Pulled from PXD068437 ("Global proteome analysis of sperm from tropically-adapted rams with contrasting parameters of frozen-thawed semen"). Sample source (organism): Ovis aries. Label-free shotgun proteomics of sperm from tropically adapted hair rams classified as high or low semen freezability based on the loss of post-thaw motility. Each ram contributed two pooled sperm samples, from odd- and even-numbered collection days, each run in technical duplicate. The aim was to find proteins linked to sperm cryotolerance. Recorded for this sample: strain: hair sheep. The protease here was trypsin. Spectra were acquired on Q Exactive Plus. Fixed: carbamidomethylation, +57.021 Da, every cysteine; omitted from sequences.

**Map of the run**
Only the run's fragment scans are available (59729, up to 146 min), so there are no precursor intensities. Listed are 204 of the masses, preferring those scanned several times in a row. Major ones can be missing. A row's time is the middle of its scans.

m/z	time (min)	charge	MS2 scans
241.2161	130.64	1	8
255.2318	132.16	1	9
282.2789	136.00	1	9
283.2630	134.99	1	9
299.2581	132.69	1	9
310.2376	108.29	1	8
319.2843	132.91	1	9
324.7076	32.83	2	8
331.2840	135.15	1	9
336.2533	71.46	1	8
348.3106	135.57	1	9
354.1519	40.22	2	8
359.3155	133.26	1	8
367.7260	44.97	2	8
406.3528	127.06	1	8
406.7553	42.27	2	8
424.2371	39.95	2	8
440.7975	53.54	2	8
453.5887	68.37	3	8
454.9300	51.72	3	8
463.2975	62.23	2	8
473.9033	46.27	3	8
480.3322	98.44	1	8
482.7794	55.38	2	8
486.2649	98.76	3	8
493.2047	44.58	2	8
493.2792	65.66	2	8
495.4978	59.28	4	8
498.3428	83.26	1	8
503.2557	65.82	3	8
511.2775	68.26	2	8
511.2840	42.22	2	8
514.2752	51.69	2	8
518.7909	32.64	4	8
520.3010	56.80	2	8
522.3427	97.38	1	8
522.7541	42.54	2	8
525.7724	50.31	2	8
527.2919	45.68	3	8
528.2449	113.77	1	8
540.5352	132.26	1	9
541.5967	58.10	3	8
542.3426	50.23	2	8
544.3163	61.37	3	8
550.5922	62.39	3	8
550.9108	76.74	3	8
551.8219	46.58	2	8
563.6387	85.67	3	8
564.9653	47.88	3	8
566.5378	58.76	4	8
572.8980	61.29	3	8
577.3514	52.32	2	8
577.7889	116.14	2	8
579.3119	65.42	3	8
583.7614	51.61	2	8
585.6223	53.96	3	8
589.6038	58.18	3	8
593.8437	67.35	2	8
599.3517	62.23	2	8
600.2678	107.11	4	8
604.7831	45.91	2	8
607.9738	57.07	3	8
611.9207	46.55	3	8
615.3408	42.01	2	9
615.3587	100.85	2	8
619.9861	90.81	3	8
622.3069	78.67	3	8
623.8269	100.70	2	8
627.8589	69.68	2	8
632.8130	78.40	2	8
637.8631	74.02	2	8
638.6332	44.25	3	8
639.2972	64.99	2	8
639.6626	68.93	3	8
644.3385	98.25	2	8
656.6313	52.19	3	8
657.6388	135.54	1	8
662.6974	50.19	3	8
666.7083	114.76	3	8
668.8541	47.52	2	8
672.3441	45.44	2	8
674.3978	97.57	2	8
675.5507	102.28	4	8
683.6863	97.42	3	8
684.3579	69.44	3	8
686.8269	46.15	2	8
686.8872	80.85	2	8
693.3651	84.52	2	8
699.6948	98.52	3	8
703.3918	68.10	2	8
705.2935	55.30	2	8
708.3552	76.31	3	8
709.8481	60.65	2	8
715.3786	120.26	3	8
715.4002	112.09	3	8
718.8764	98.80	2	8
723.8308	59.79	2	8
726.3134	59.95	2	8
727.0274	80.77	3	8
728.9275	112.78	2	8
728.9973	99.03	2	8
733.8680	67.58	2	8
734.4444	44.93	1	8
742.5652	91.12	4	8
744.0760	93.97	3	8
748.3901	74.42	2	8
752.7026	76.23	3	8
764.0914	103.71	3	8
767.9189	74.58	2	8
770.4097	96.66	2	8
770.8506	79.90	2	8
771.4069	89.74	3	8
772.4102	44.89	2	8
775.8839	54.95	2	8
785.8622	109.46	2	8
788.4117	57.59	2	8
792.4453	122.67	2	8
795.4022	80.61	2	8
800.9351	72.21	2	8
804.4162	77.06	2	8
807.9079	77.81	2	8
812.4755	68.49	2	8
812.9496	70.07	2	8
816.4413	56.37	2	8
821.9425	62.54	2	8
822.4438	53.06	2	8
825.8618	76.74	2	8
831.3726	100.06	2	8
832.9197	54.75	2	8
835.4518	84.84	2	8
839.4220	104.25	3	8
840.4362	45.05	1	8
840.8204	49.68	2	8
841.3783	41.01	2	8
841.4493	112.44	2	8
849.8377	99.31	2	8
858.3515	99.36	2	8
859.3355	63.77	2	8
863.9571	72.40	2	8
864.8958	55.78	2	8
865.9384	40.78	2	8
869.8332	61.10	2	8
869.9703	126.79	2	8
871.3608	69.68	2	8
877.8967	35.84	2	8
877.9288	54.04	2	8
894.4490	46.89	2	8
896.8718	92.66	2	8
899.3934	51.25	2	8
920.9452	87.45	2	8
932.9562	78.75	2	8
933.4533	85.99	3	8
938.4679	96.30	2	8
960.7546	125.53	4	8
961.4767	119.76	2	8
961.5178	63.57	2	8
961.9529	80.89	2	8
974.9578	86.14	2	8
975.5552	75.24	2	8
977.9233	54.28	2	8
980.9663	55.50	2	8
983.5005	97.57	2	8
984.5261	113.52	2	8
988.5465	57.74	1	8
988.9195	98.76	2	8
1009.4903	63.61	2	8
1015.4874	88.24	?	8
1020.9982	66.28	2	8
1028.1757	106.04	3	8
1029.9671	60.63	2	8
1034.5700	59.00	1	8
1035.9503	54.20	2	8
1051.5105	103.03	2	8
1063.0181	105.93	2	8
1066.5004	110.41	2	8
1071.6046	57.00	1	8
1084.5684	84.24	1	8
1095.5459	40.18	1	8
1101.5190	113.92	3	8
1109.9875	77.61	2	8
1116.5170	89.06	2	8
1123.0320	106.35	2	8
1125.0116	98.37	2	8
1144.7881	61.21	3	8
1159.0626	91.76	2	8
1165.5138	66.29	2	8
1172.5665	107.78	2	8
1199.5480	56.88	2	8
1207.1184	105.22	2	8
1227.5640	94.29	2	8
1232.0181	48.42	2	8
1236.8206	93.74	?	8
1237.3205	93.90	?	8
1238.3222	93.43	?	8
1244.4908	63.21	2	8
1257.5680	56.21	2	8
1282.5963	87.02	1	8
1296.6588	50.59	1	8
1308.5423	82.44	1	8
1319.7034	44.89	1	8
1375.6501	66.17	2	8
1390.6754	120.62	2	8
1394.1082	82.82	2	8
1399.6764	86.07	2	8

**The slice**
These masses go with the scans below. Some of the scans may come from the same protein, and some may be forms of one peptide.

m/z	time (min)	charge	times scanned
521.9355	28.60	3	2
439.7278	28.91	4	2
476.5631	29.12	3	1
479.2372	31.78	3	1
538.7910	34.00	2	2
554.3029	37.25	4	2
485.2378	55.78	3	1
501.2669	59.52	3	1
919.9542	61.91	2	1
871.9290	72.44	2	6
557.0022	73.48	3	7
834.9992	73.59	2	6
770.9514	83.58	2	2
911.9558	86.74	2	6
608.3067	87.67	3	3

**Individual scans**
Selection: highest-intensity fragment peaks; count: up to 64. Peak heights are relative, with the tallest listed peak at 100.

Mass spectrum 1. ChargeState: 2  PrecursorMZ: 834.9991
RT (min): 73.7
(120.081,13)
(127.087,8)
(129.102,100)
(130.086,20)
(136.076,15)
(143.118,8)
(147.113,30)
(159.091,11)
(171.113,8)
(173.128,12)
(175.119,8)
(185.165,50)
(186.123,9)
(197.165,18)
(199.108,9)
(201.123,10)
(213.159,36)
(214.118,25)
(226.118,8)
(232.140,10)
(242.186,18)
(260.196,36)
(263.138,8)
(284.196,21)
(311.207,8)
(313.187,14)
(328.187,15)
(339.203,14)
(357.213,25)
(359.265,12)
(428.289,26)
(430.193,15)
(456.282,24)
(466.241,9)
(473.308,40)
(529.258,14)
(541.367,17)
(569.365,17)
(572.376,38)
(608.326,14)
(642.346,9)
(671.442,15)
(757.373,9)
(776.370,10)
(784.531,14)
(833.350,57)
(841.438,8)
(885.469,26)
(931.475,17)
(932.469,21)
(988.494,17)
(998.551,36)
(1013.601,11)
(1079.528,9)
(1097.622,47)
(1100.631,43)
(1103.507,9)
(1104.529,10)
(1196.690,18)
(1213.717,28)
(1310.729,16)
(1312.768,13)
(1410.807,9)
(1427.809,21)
Shortlist:
1) KLDVLSNDLVVNVLK, 0.99
Source protein: Fructose-1,6-bisphosphatase 1 (JEQ12_008860, A0A6P3E7V5)
Fragment annotation: 129.102: y1-H2O, 130.086: y1-NH3, 147.113: y1, 173.128: internal-LS-CO, 185.165: internal-VL-CO, 186.123: internal-VN-CO, 201.123: internal-LS, 213.159: internal-VL, 214.118: internal-VN, 242.186: b2, 260.196: y2, 313.187: internal-VVN, 328.187: internal-LDV, 339.203: b3-H2O, 357.213: b3, 359.265: y3, 428.289: a4, 430.193: internal-LSND, 456.282: b4, 473.308: y4, 541.367: a5, 569.365: b5, 572.376: y5, 671.442: y6, 784.531: y7, 885.469: b8, 998.551: b9, 1013.601: y9, 1097.622: b10, 1100.631: y10, 1196.690: b11, 1213.717: y11, 1310.729: b12, 1427.809: y13

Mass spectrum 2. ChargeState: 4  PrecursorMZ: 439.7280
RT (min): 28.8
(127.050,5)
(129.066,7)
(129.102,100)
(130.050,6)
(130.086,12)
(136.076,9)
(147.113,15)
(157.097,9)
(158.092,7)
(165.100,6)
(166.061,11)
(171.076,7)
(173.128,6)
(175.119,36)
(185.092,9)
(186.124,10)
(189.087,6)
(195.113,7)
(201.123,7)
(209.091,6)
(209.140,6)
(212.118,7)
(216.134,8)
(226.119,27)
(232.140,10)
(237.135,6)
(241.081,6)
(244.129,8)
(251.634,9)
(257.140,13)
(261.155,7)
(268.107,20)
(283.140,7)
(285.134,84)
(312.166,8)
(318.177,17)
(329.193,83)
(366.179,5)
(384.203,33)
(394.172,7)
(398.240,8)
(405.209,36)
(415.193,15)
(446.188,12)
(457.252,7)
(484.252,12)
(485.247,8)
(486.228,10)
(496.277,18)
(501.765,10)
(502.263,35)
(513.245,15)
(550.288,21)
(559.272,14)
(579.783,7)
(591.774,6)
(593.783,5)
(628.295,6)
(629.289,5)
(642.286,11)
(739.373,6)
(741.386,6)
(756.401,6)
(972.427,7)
Shortlist:
1) ISKDDPSEKDALQPGR, 0.99
Source protein: Fructose-1,6-bisphosphatase 1 (JEQ12_008860, A0A6P3E7V5)
Fragment annotation: 158.092: y1-NH3, 165.100: y3++, 173.128: a2, 175.119: y1, 201.123: b2, 232.140: y2, 283.140: internal-QPG, 312.166: y3-NH3, 329.193: y3, 446.188: internal-SKDD, 457.252: y4, 559.272: b5, 593.783: b11++, 628.295: internal-PSEKDA, 739.373: y7-NH3, 756.401: y7
Likely co-fragmented peptide: FHVEEEGKGQDPSGNK (4+), giving 147.113: y1, 261.155: y2, 285.134: b2, 318.177: y3, 384.203: b3, 405.209: y4, 502.263: y5, 513.245: b4, 642.286: b5

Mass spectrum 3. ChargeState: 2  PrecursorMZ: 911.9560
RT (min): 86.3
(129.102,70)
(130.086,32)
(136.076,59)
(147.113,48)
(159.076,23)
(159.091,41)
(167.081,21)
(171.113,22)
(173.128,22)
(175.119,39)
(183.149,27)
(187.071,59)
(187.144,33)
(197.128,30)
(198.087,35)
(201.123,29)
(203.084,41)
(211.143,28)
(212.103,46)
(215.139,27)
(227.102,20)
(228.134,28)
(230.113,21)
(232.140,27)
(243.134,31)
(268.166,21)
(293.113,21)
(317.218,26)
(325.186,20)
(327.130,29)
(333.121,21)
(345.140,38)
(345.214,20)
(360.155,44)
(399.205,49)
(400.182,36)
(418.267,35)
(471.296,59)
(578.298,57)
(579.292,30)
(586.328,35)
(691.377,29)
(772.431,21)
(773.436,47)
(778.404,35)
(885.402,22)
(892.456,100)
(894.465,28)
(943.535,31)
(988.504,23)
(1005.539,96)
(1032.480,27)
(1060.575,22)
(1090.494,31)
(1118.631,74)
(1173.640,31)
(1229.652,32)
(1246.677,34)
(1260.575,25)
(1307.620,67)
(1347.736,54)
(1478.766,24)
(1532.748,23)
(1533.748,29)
Shortlist:
1) GTGEMTQLLNSLCTAVK, 0.99
Source protein: Fructose-1,6-bisphosphatase 1 (JEQ12_008860, A0A6P3E7V5)
Fragment annotation: 129.102: y1-H2O, 130.086: y1-NH3, 147.113: y1, 159.076: b2, 198.087: b3-H2O, 317.218: y3, 327.130: b4-H2O, 333.121: internal-CTA, 345.140: b4, 418.267: y4, 578.298: y5, 691.377: y6, 778.404: y7, 892.456: y8, 988.504: y9-NH3, 1005.539: y9, 1118.631: y10, 1229.652: y11-NH3, 1246.677: y11, 1347.736: y12, 1478.766: y13

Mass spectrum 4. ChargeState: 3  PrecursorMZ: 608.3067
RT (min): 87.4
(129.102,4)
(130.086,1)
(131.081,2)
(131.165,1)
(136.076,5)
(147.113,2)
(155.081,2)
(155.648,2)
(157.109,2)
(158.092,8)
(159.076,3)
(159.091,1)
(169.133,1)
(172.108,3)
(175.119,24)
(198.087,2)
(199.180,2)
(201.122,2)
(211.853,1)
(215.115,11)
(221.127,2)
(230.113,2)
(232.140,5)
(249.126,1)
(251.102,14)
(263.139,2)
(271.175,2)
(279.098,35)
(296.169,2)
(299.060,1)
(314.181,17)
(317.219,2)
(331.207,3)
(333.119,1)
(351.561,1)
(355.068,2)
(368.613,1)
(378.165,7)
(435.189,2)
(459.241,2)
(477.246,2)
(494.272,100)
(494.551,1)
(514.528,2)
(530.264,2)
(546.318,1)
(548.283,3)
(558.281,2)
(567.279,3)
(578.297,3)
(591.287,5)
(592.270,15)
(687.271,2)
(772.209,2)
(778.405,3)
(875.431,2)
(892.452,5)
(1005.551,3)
Same neutral mass as scan 3, in a different charge state. The peaks in common include that scan's b2, y1, y3, y5, y7 and y8.
Shortlist:
1) GTGEMTQLLNSLCTAVK, 0.90
Source protein: Fructose-1,6-bisphosphatase 1 (JEQ12_008860, A0A6P3E7V5)
Fragment annotation: 129.102: y1-H2O, 130.086: y1-NH3, 131.081: a2, 147.113: y1, 159.076: b2, 198.087: b3-H2O, 201.122: y4-NH3++, 317.219: y3, 494.272: y9-H2O++, 578.297: y5, 687.271: b7-H2O, 778.405: y7, 875.431: y8-NH3, 892.452: y8

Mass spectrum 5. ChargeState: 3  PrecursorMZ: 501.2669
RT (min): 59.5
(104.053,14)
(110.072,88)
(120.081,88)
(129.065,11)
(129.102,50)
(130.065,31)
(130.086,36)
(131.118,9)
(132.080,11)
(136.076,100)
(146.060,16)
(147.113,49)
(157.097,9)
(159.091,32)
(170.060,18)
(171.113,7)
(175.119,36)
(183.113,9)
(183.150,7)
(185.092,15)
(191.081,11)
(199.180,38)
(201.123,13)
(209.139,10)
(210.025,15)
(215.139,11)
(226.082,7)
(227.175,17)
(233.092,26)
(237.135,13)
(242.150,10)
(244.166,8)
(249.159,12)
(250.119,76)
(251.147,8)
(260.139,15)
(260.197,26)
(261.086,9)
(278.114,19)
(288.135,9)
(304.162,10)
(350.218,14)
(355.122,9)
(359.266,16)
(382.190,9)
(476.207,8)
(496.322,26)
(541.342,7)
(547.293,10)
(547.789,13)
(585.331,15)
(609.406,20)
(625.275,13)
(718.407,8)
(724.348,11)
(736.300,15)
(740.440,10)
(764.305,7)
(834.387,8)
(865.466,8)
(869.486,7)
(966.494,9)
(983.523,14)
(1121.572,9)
Shortlist:
1) NYIQNEMLHVLK, 0.99
Source protein: Beta-defensin 129 (JEQ12_004516, A0A835ZUT1)
Fragment annotation: 104.053: imm M, 110.072: imm H, 129.102: y1-H2O, 130.086: y1-NH3, 136.076: imm Y, 147.113: y1, 209.139: internal-HV-CO, 237.135: internal-HV, 242.150: internal-IQ, 250.119: a2, 251.147: internal-LH, 260.197: y2, 261.086: b2-NH3, 278.114: b2, 350.218: internal-LHV, 359.266: y3, 382.190: internal-MLH, 496.322: y4, 547.293: y9-H2O++, 547.789: y9-NH3++, 609.406: y5, 740.440: y6, 869.486: y7, 966.494: y8-NH3, 983.523: y8

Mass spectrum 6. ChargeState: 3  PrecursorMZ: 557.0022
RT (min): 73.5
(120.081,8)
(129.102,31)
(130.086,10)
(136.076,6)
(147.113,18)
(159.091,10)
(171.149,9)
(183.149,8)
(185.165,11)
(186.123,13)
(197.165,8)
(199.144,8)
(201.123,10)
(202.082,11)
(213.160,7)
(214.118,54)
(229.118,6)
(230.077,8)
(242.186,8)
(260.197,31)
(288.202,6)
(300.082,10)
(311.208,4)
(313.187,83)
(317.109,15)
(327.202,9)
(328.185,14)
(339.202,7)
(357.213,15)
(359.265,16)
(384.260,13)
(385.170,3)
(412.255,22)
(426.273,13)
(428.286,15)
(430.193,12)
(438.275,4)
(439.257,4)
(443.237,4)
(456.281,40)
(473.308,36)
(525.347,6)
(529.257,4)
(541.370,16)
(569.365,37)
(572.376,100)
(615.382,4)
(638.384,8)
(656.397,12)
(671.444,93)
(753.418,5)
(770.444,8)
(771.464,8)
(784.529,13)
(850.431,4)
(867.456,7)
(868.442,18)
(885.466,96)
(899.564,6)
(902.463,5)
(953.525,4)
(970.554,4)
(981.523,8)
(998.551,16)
The same neutral mass as scan 1, at another charge and at about the same time. The peaks in common include that scan's b9, y1, y2, y3, y4, y5, y6 and y7.
Shortlist:
1) KLDVLSNDLVVNVLK, 0.99
Source protein: Fructose-1,6-bisphosphatase 1 (JEQ12_008860, A0A6P3E7V5)
Fragment annotation: 129.102: y1-H2O, 130.086: y1-NH3, 147.113: y1, 171.149: internal-VV-CO, 185.165: internal-VL-CO, 186.123: internal-VN-CO, 199.144: internal-VV, 201.123: internal-LS, 202.082: internal-SN, 213.160: internal-VL, 214.118: internal-VN, 229.118: internal-LD, 230.077: internal-ND, 242.186: b2, 260.197: y2, 313.187: internal-VVN, 317.109: internal-SND, 327.202: internal-NVL, 328.185: internal-LDV, 339.202: b3-H2O, 357.213: b3, 359.265: y3, 412.255: internal-VVNV, 426.273: internal-LVVN, 428.286: a4, 430.193: internal-LSND, 438.275: b4-H2O, 439.257: b4-NH3, 443.237: b8++, 456.281: b4, 473.308: y4, 541.370: a5, 569.365: b5, 572.376: y5, 638.384: b6-H2O, 656.397: b6, 671.444: y6, 753.418: b7-NH3, 770.444: b7, 784.529: y7, 867.456: b8-H2O, 868.442: b8-NH3, 885.466: b8, 970.554: a9, 981.523: b9-NH3, 998.551: b9

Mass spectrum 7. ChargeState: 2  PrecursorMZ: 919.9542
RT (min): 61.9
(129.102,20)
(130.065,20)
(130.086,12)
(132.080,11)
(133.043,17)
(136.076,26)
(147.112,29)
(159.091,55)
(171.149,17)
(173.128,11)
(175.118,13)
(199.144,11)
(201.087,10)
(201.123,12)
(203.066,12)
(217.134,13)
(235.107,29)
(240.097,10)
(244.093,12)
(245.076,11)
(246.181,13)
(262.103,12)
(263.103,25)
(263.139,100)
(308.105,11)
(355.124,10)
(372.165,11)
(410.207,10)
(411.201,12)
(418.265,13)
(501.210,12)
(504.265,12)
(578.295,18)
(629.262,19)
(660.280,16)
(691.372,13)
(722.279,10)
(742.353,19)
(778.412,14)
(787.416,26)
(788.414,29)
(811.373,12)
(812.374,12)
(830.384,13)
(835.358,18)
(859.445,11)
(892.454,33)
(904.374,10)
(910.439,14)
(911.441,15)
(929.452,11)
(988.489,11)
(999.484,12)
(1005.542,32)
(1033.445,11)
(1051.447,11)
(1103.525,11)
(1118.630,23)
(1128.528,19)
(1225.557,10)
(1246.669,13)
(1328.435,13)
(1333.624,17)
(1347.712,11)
Compared with scan 4, this peptide measures about 16.00 Da heavier. The peaks in common include that scan's y1, y5, y7 and y8.
Shortlist:
1) GTGEM[+15.9949]TQLLNSLCTAVK, 0.99
Source protein: Fructose-1,6-bisphosphatase 1 (JEQ12_008860, A0A6P3E7V5)
Fragment annotation: 129.102: y1-H2O, 130.086: y1-NH3, 133.043: imm C(cam), 147.112: y1, 246.181: y2, 418.265: y4, 578.295: y5, 691.372: y6, 778.412: y7, 892.454: y8, 911.441: prec-NH3++, 1005.542: y9, 1118.630: y10, 1246.669: y11, 1347.712: y12

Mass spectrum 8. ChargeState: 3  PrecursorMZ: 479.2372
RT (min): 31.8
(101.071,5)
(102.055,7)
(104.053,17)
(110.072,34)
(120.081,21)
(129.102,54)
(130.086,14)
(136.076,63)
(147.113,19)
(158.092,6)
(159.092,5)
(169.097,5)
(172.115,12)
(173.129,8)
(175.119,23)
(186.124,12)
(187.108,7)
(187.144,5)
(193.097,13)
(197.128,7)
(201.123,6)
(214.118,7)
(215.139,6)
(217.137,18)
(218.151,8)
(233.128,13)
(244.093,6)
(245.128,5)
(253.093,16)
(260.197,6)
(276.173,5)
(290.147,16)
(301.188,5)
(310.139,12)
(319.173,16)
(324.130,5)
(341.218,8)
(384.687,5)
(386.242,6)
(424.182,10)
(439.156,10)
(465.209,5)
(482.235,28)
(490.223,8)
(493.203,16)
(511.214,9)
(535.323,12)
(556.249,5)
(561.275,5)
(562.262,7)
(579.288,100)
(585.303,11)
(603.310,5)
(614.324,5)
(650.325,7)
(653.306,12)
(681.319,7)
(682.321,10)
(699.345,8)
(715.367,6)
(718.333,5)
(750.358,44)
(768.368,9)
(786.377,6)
Shortlist:
1) KFPPDNSAPYGSR, 0.99
Source protein: Fructose-1,6-bisphosphatase 1 (JEQ12_008860, A0A6P3E7V5)
Fragment annotation: 120.081: imm F, 136.076: imm Y, 158.092: y1-NH3, 169.097: internal-AP, 175.119: y1, 245.128: internal-FP, 276.173: b2, 290.147: y5++, 310.139: internal-PPD, 319.173: y3, 384.687: b7-H2O++, 424.182: internal-PPDN, 465.209: y4-NH3, 482.235: y4, 511.214: internal-PPDNS, 561.275: y5-H2O, 562.262: y5-NH3, 579.288: y5, 585.303: b5, 650.325: y6, 682.321: b6-NH3, 699.345: b6, 768.368: b7-H2O, 786.377: b7

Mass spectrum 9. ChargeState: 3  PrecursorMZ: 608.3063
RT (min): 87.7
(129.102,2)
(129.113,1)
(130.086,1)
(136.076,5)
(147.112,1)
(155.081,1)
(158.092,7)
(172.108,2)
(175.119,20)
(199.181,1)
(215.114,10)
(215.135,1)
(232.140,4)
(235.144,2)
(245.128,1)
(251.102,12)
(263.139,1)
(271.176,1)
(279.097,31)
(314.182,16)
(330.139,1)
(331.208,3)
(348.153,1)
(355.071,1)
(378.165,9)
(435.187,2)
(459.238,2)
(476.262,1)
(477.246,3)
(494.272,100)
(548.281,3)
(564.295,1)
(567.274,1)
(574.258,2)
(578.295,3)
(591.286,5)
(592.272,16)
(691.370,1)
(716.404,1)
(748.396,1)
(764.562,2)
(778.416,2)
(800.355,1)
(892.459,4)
Same neutral mass as scan 3, at another charge. The peaks in common include that scan's y1, y5, y6, y7 and y8.
Shortlist:
1) GTGEMTQLLNSLCTAVK, 0.90
Source protein: Fructose-1,6-bisphosphatase 1 (JEQ12_008860, A0A6P3E7V5)
Fragment annotation: 129.102: y1-H2O, 130.086: y1-NH3, 147.112: y1, 494.272: y9-H2O++, 578.295: y5, 691.370: y6, 778.416: y7, 800.355: b8-H2O, 892.459: y8

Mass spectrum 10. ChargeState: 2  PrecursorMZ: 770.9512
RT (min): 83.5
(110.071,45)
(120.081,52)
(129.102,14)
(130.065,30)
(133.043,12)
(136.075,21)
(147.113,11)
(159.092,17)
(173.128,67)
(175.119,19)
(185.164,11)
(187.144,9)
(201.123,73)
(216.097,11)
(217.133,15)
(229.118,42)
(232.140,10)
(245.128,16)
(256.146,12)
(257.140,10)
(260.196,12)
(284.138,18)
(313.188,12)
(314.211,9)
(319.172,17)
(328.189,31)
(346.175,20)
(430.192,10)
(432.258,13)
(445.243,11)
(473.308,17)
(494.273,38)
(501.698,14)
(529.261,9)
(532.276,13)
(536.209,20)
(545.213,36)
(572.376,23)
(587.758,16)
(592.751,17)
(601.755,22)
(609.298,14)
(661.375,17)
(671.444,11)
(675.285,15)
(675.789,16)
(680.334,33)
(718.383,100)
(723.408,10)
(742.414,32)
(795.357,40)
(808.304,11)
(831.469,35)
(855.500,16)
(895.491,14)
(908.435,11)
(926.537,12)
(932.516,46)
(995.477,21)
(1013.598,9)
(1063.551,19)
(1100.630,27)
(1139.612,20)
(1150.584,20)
Against scan 1, this peptide measures about 128.10 Da lighter. Recurring here: that scan's y1, y2, y4, y5, y6, y9 and y10. Moved by the same mass: that scan's b3 to 229.118 (b2 here), b4 to 328.189 (b3 here).
Shortlist:
1) LDVLSNDLVVNVLK, 0.99
Source protein: Fructose-1,6-bisphosphatase 1 (JEQ12_008860, A0A6P3E7V5)
Fragment annotation: 129.102: y1-H2O, 147.113: y1, 201.123: a2, 229.118: b2, 260.196: y2, 328.189: b3, 473.308: y4, 572.376: y5, 671.444: y6, 1013.598: y9, 1100.630: y10

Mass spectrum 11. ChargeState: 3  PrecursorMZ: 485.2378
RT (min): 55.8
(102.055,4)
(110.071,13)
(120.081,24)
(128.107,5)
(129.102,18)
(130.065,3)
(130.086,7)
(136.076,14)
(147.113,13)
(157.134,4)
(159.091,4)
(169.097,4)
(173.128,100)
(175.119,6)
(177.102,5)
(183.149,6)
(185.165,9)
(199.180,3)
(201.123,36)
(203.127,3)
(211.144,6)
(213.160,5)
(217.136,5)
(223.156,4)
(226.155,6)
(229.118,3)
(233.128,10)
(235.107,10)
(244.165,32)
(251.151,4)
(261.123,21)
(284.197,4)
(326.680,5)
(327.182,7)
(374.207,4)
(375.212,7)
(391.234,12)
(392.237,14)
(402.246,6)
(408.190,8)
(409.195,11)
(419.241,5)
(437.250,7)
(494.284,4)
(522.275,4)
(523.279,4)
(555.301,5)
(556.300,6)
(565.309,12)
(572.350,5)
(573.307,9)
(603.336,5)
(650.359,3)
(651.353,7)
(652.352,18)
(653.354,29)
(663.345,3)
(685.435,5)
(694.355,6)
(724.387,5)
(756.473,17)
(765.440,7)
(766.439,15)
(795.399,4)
Shortlist:
1) DFDPALTEYVQR, 0.90
Source protein: Fructose-1,6-bisphosphatase 1 (JEQ12_008860, A0A6P3E7V5)
Fragment annotation: 102.055: imm E, 120.081: imm F, 136.076: imm Y, 175.119: y1, 235.107: a2, 402.246: y3, 565.309: y4, 694.355: y5, 795.399: y6

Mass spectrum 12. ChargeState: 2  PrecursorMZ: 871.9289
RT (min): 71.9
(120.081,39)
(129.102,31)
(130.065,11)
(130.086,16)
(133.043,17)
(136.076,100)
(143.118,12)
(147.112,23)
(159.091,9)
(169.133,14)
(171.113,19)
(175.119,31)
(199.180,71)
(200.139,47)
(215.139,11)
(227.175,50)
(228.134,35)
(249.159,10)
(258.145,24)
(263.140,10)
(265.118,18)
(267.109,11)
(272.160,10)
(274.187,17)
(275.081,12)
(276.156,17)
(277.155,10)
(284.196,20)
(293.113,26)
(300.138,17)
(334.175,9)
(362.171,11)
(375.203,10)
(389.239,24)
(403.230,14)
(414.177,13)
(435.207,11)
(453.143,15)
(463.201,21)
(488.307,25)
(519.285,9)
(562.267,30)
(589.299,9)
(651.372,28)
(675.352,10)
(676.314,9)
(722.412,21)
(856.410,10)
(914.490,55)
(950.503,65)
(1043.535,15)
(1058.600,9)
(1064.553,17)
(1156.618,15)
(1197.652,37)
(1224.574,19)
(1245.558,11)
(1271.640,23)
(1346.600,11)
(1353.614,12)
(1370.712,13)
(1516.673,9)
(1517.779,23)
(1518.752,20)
Shortlist:
1) LLYECNPMAYVIEK, 0.99
Source protein: Fructose-1,6-bisphosphatase 1 (JEQ12_008860, A0A6P3E7V5)
Fragment annotation: 129.102: y1-H2O, 130.086: y1-NH3, 133.043: imm C(cam), 136.076: imm Y, 147.112: y1, 199.180: a2, 227.175: b2, 258.145: y2-H2O, 276.156: y2, 300.138: internal-PMA, 334.175: internal-AYV, 389.239: y3, 414.177: internal-NPMA, 453.143: internal-YEC, 463.201: internal-PMAY, 488.307: y4, 519.285: b4, 562.267: internal-PMAYV, 651.372: y5, 675.352: internal-PMAYVI, 722.412: y6, 950.503: y8, 1064.553: y9, 1224.574: y10, 1353.614: y11, 1516.673: y12

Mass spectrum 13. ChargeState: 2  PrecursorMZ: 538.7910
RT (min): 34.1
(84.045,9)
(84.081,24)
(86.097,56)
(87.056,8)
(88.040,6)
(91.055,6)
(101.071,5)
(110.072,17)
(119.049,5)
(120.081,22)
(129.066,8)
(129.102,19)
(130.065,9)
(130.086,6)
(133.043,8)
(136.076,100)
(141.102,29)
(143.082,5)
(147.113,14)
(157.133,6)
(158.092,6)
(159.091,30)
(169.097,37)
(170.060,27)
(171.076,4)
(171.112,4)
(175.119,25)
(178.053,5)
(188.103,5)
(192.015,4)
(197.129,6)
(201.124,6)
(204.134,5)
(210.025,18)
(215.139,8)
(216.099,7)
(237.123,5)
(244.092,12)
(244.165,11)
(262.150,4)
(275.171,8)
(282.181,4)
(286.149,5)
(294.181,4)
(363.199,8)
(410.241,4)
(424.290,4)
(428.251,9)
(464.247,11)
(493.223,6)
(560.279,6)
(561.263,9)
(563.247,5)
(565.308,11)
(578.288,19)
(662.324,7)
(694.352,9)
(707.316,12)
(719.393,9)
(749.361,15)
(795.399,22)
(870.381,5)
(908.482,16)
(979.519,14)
Relative to scan 11, the neutral mass is about 377.12 Da lighter. Shared peaks include scan 11's y1, y4, y5 and y6.
Shortlist:
1) PALTEYVQR, 0.99
Source protein: Fructose-1,6-bisphosphatase 1 (JEQ12_008860, A0A6P3E7V5)
Fragment annotation: 84.045: imm E-H2O, 86.097: imm L/I, 101.071: imm Q, 136.076: imm Y, 141.102: a2, 158.092: y1-NH3, 169.097: b2, 175.119: y1, 197.129: internal-LT-H2O, 215.139: internal-LT, 282.181: b3, 286.149: y2-NH3, 565.308: y4, 694.352: y5, 795.399: y6, 908.482: y7, 979.519: y8

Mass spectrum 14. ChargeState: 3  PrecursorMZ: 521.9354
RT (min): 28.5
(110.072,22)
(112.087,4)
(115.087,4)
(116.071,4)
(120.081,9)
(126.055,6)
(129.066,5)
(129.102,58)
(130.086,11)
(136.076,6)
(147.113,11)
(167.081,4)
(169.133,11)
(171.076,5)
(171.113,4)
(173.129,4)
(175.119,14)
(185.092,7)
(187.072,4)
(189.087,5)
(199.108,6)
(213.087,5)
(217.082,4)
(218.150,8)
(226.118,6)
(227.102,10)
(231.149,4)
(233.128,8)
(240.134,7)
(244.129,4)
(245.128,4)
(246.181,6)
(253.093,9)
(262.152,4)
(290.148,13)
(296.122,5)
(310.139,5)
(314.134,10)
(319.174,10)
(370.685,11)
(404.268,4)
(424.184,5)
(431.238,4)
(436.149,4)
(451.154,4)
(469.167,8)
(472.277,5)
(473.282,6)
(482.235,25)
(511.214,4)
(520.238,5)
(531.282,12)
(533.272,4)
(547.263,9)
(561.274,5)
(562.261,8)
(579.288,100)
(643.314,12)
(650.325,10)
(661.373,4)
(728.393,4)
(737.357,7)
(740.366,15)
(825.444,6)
Relative to scan 8, this peptide measures about 128.09 Da heavier. Shared peaks include scan 8's y1, y3, y4, y5, y5++ and y6. Shifted by that mass: scan 8's b2 to 404.268 (b3 here).
Shortlist:
1) KKFPPDNSAPYGSR, 0.99
Source protein: Fructose-1,6-bisphosphatase 1 (JEQ12_008860, A0A6P3E7V5)
Fragment annotation: 112.087: imm R-NH3, 120.081: imm F, 129.102: b2++, 136.076: imm Y, 175.119: y1, 185.092: internal-PD-CO, 213.087: internal-PD, 245.128: y2-NH3, 262.152: y2, 290.148: y5++, 310.139: internal-PPD, 319.174: y3, 404.268: b3, 424.184: internal-PPDN, 482.235: y4, 511.214: internal-PPDNS, 533.272: b10-NH3++, 561.274: y5-H2O, 562.261: y5-NH3, 579.288: y5, 643.314: b12-NH3++, 650.325: y6, 737.357: y7

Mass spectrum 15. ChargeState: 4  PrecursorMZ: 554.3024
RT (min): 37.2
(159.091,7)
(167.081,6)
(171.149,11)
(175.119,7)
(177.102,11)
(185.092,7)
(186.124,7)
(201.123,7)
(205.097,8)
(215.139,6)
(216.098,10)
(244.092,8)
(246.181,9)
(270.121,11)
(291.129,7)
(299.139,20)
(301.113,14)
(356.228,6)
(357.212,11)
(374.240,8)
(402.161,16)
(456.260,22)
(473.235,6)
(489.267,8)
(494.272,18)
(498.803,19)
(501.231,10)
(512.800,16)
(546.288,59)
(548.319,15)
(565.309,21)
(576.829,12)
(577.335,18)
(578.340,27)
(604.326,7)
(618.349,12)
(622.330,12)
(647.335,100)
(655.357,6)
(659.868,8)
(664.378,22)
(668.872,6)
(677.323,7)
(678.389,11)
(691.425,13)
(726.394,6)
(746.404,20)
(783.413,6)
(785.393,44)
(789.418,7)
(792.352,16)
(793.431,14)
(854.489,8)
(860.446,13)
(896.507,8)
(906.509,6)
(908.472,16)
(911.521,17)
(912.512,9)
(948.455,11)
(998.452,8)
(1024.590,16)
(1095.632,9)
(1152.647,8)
Shortlist:
1) KAGIAHLYGIAGTTNVTGDQVK, 0.99
Source protein: Fructose-1,6-bisphosphatase 1 (JEQ12_008860, A0A6P3E7V5)
Fragment annotation: 201.123: internal-VT, 216.098: internal-TN, 244.092: internal-DQ, 246.181: y2, 301.113: internal-GDQ, 356.228: y3-H2O, 357.212: y3-NH3, 374.240: y3, 402.161: internal-TGDQ, 456.260: b9++, 489.267: y4, 512.800: b10++, 546.288: y5, 548.319: b11++, 576.829: b12++, 578.340: b6, 618.349: b13-H2O++, 647.335: y6, 668.872: b14-H2O++, 691.425: b7, 746.404: y7, 854.489: b8, 860.446: y8, 1024.590: b10, 1095.632: b11, 1152.647: b12
Likely co-fragmented peptide: SDLEVAGYVR (2+), giving 175.119: y1, 494.272: y4, 565.309: y5, 664.378: y6, 906.509: y8

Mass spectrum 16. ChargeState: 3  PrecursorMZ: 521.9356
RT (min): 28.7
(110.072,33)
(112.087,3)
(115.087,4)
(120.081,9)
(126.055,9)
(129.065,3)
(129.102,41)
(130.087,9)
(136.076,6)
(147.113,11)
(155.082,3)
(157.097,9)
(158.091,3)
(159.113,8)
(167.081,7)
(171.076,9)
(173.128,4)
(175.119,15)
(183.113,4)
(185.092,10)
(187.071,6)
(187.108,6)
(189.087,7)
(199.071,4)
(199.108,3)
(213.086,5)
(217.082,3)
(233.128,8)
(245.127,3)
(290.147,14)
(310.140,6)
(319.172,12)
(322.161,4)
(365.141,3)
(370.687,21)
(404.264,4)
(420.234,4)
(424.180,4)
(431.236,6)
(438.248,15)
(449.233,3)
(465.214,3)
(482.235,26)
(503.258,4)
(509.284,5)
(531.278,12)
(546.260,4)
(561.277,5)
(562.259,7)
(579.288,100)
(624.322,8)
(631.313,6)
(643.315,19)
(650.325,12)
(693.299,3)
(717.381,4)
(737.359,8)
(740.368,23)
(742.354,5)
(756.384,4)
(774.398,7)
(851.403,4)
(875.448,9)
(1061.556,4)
The same precursor as scan 14 and at about the same time. Recurring here: scan 14's b3, y1, y3, y4, y5, y5++, y6 and y7.
Shortlist:
1) KKFPPDNSAPYGSR, 0.99
Source protein: Fructose-1,6-bisphosphatase 1 (JEQ12_008860, A0A6P3E7V5)
Fragment annotation: 112.087: imm R-NH3, 120.081: imm F, 129.102: b2++, 136.076: imm Y, 158.091: y1-NH3, 175.119: y1, 185.092: internal-PD-CO, 213.086: internal-PD, 245.127: y2-NH3, 290.147: y5++, 310.140: internal-PPD, 319.172: y3, 404.264: b3, 424.180: internal-PPDN, 465.214: y4-NH3, 482.235: y4, 561.277: y5-H2O, 562.259: y5-NH3, 579.288: y5, 643.315: b12-NH3++, 650.325: y6, 737.359: y7, 851.403: y8

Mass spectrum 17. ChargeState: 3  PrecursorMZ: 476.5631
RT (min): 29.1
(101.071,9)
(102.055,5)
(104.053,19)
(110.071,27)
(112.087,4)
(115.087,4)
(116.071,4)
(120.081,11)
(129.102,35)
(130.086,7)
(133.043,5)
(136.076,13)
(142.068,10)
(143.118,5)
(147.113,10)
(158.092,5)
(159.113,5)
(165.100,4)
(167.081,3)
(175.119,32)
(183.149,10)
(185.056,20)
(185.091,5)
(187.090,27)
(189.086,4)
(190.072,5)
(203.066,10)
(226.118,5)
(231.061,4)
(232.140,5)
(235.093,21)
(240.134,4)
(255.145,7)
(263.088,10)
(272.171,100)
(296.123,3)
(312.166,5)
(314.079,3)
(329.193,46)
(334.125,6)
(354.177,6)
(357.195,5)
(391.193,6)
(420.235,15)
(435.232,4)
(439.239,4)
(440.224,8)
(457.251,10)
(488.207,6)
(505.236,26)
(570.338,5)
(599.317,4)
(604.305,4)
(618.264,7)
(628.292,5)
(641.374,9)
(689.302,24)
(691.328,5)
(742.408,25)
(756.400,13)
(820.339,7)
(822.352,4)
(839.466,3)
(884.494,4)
Against scan 2, the neutral mass is about 328.22 Da lighter. Recurring here: that scan's y1, y2, y3, y3++, y4 and y7. Moved by the same mass: scan 2's b5 to 231.061 (b2 here).
Shortlist:
1) DDPSEKDALQPGR, 0.99
Source protein: Fructose-1,6-bisphosphatase 1 (JEQ12_008860, A0A6P3E7V5)
Fragment annotation: 101.071: imm Q, 102.055: imm E, 112.087: imm R-NH3, 158.092: y1-NH3, 165.100: y3++, 175.119: y1, 203.066: a2, 231.061: b2, 232.140: y2, 312.166: y3-NH3, 329.193: y3, 439.239: y4-H2O, 440.224: y4-NH3, 457.251: y4, 570.338: y5, 599.317: y11++, 628.292: internal-PSEKDA, 641.374: y6, 756.400: y7, 884.494: y8

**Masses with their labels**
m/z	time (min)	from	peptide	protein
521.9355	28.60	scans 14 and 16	KKFPPDNSAPYGSR	Fructose-1,6-bisphosphatase 1 (A0A6P3E7V5)
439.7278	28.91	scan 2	ISKDDPSEKDALQPGR	Fructose-1,6-bisphosphatase 1 (A0A6P3E7V5)
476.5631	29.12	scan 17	DDPSEKDALQPGR	Fructose-1,6-bisphosphatase 1 (A0A6P3E7V5)
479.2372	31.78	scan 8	KFPPDNSAPYGSR	Fructose-1,6-bisphosphatase 1 (A0A6P3E7V5)
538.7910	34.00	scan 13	PALTEYVQR	Fructose-1,6-bisphosphatase 1 (A0A6P3E7V5)
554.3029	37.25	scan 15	KAGIAHLYGIAGTTNVTGDQVK	Fructose-1,6-bisphosphatase 1 (A0A6P3E7V5)
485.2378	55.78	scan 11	DFDPALTEYVQR	Fructose-1,6-bisphosphatase 1 (A0A6P3E7V5)
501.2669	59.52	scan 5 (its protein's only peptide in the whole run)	NYIQNEMLHVLK	Beta-defensin 129 (A0A835ZUT1) (rests on one peptide)
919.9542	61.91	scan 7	GTGEM[+15.9949]TQLLNSLCTAVK	Fructose-1,6-bisphosphatase 1 (A0A6P3E7V5)
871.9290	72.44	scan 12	LLYECNPMAYVIEK	Fructose-1,6-bisphosphatase 1 (A0A6P3E7V5)
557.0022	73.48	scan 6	KLDVLSNDLVVNVLK	Fructose-1,6-bisphosphatase 1 (A0A6P3E7V5)
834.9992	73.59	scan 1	KLDVLSNDLVVNVLK	Fructose-1,6-bisphosphatase 1 (A0A6P3E7V5)
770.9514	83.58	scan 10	LDVLSNDLVVNVLK	Fructose-1,6-bisphosphatase 1 (A0A6P3E7V5)
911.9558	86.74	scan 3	GTGEMTQLLNSLCTAVK	Fructose-1,6-bisphosphatase 1 (A0A6P3E7V5)
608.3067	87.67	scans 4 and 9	GTGEMTQLLNSLCTAVK	Fructose-1,6-bisphosphatase 1 (A0A6P3E7V5)

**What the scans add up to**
- Scans 1, 2, 3, 4, 6, 7, 8, 9, 10, 11, 12, 13, 14, 15, 16 and 17: 11 peptides of Fructose-1,6-bisphosphatase 1 (JEQ12_008860, A0A6P3E7V5). These scans cover residues 27-43, 51-87, 143-158, 219-244 and 278-291 of its 338 residues.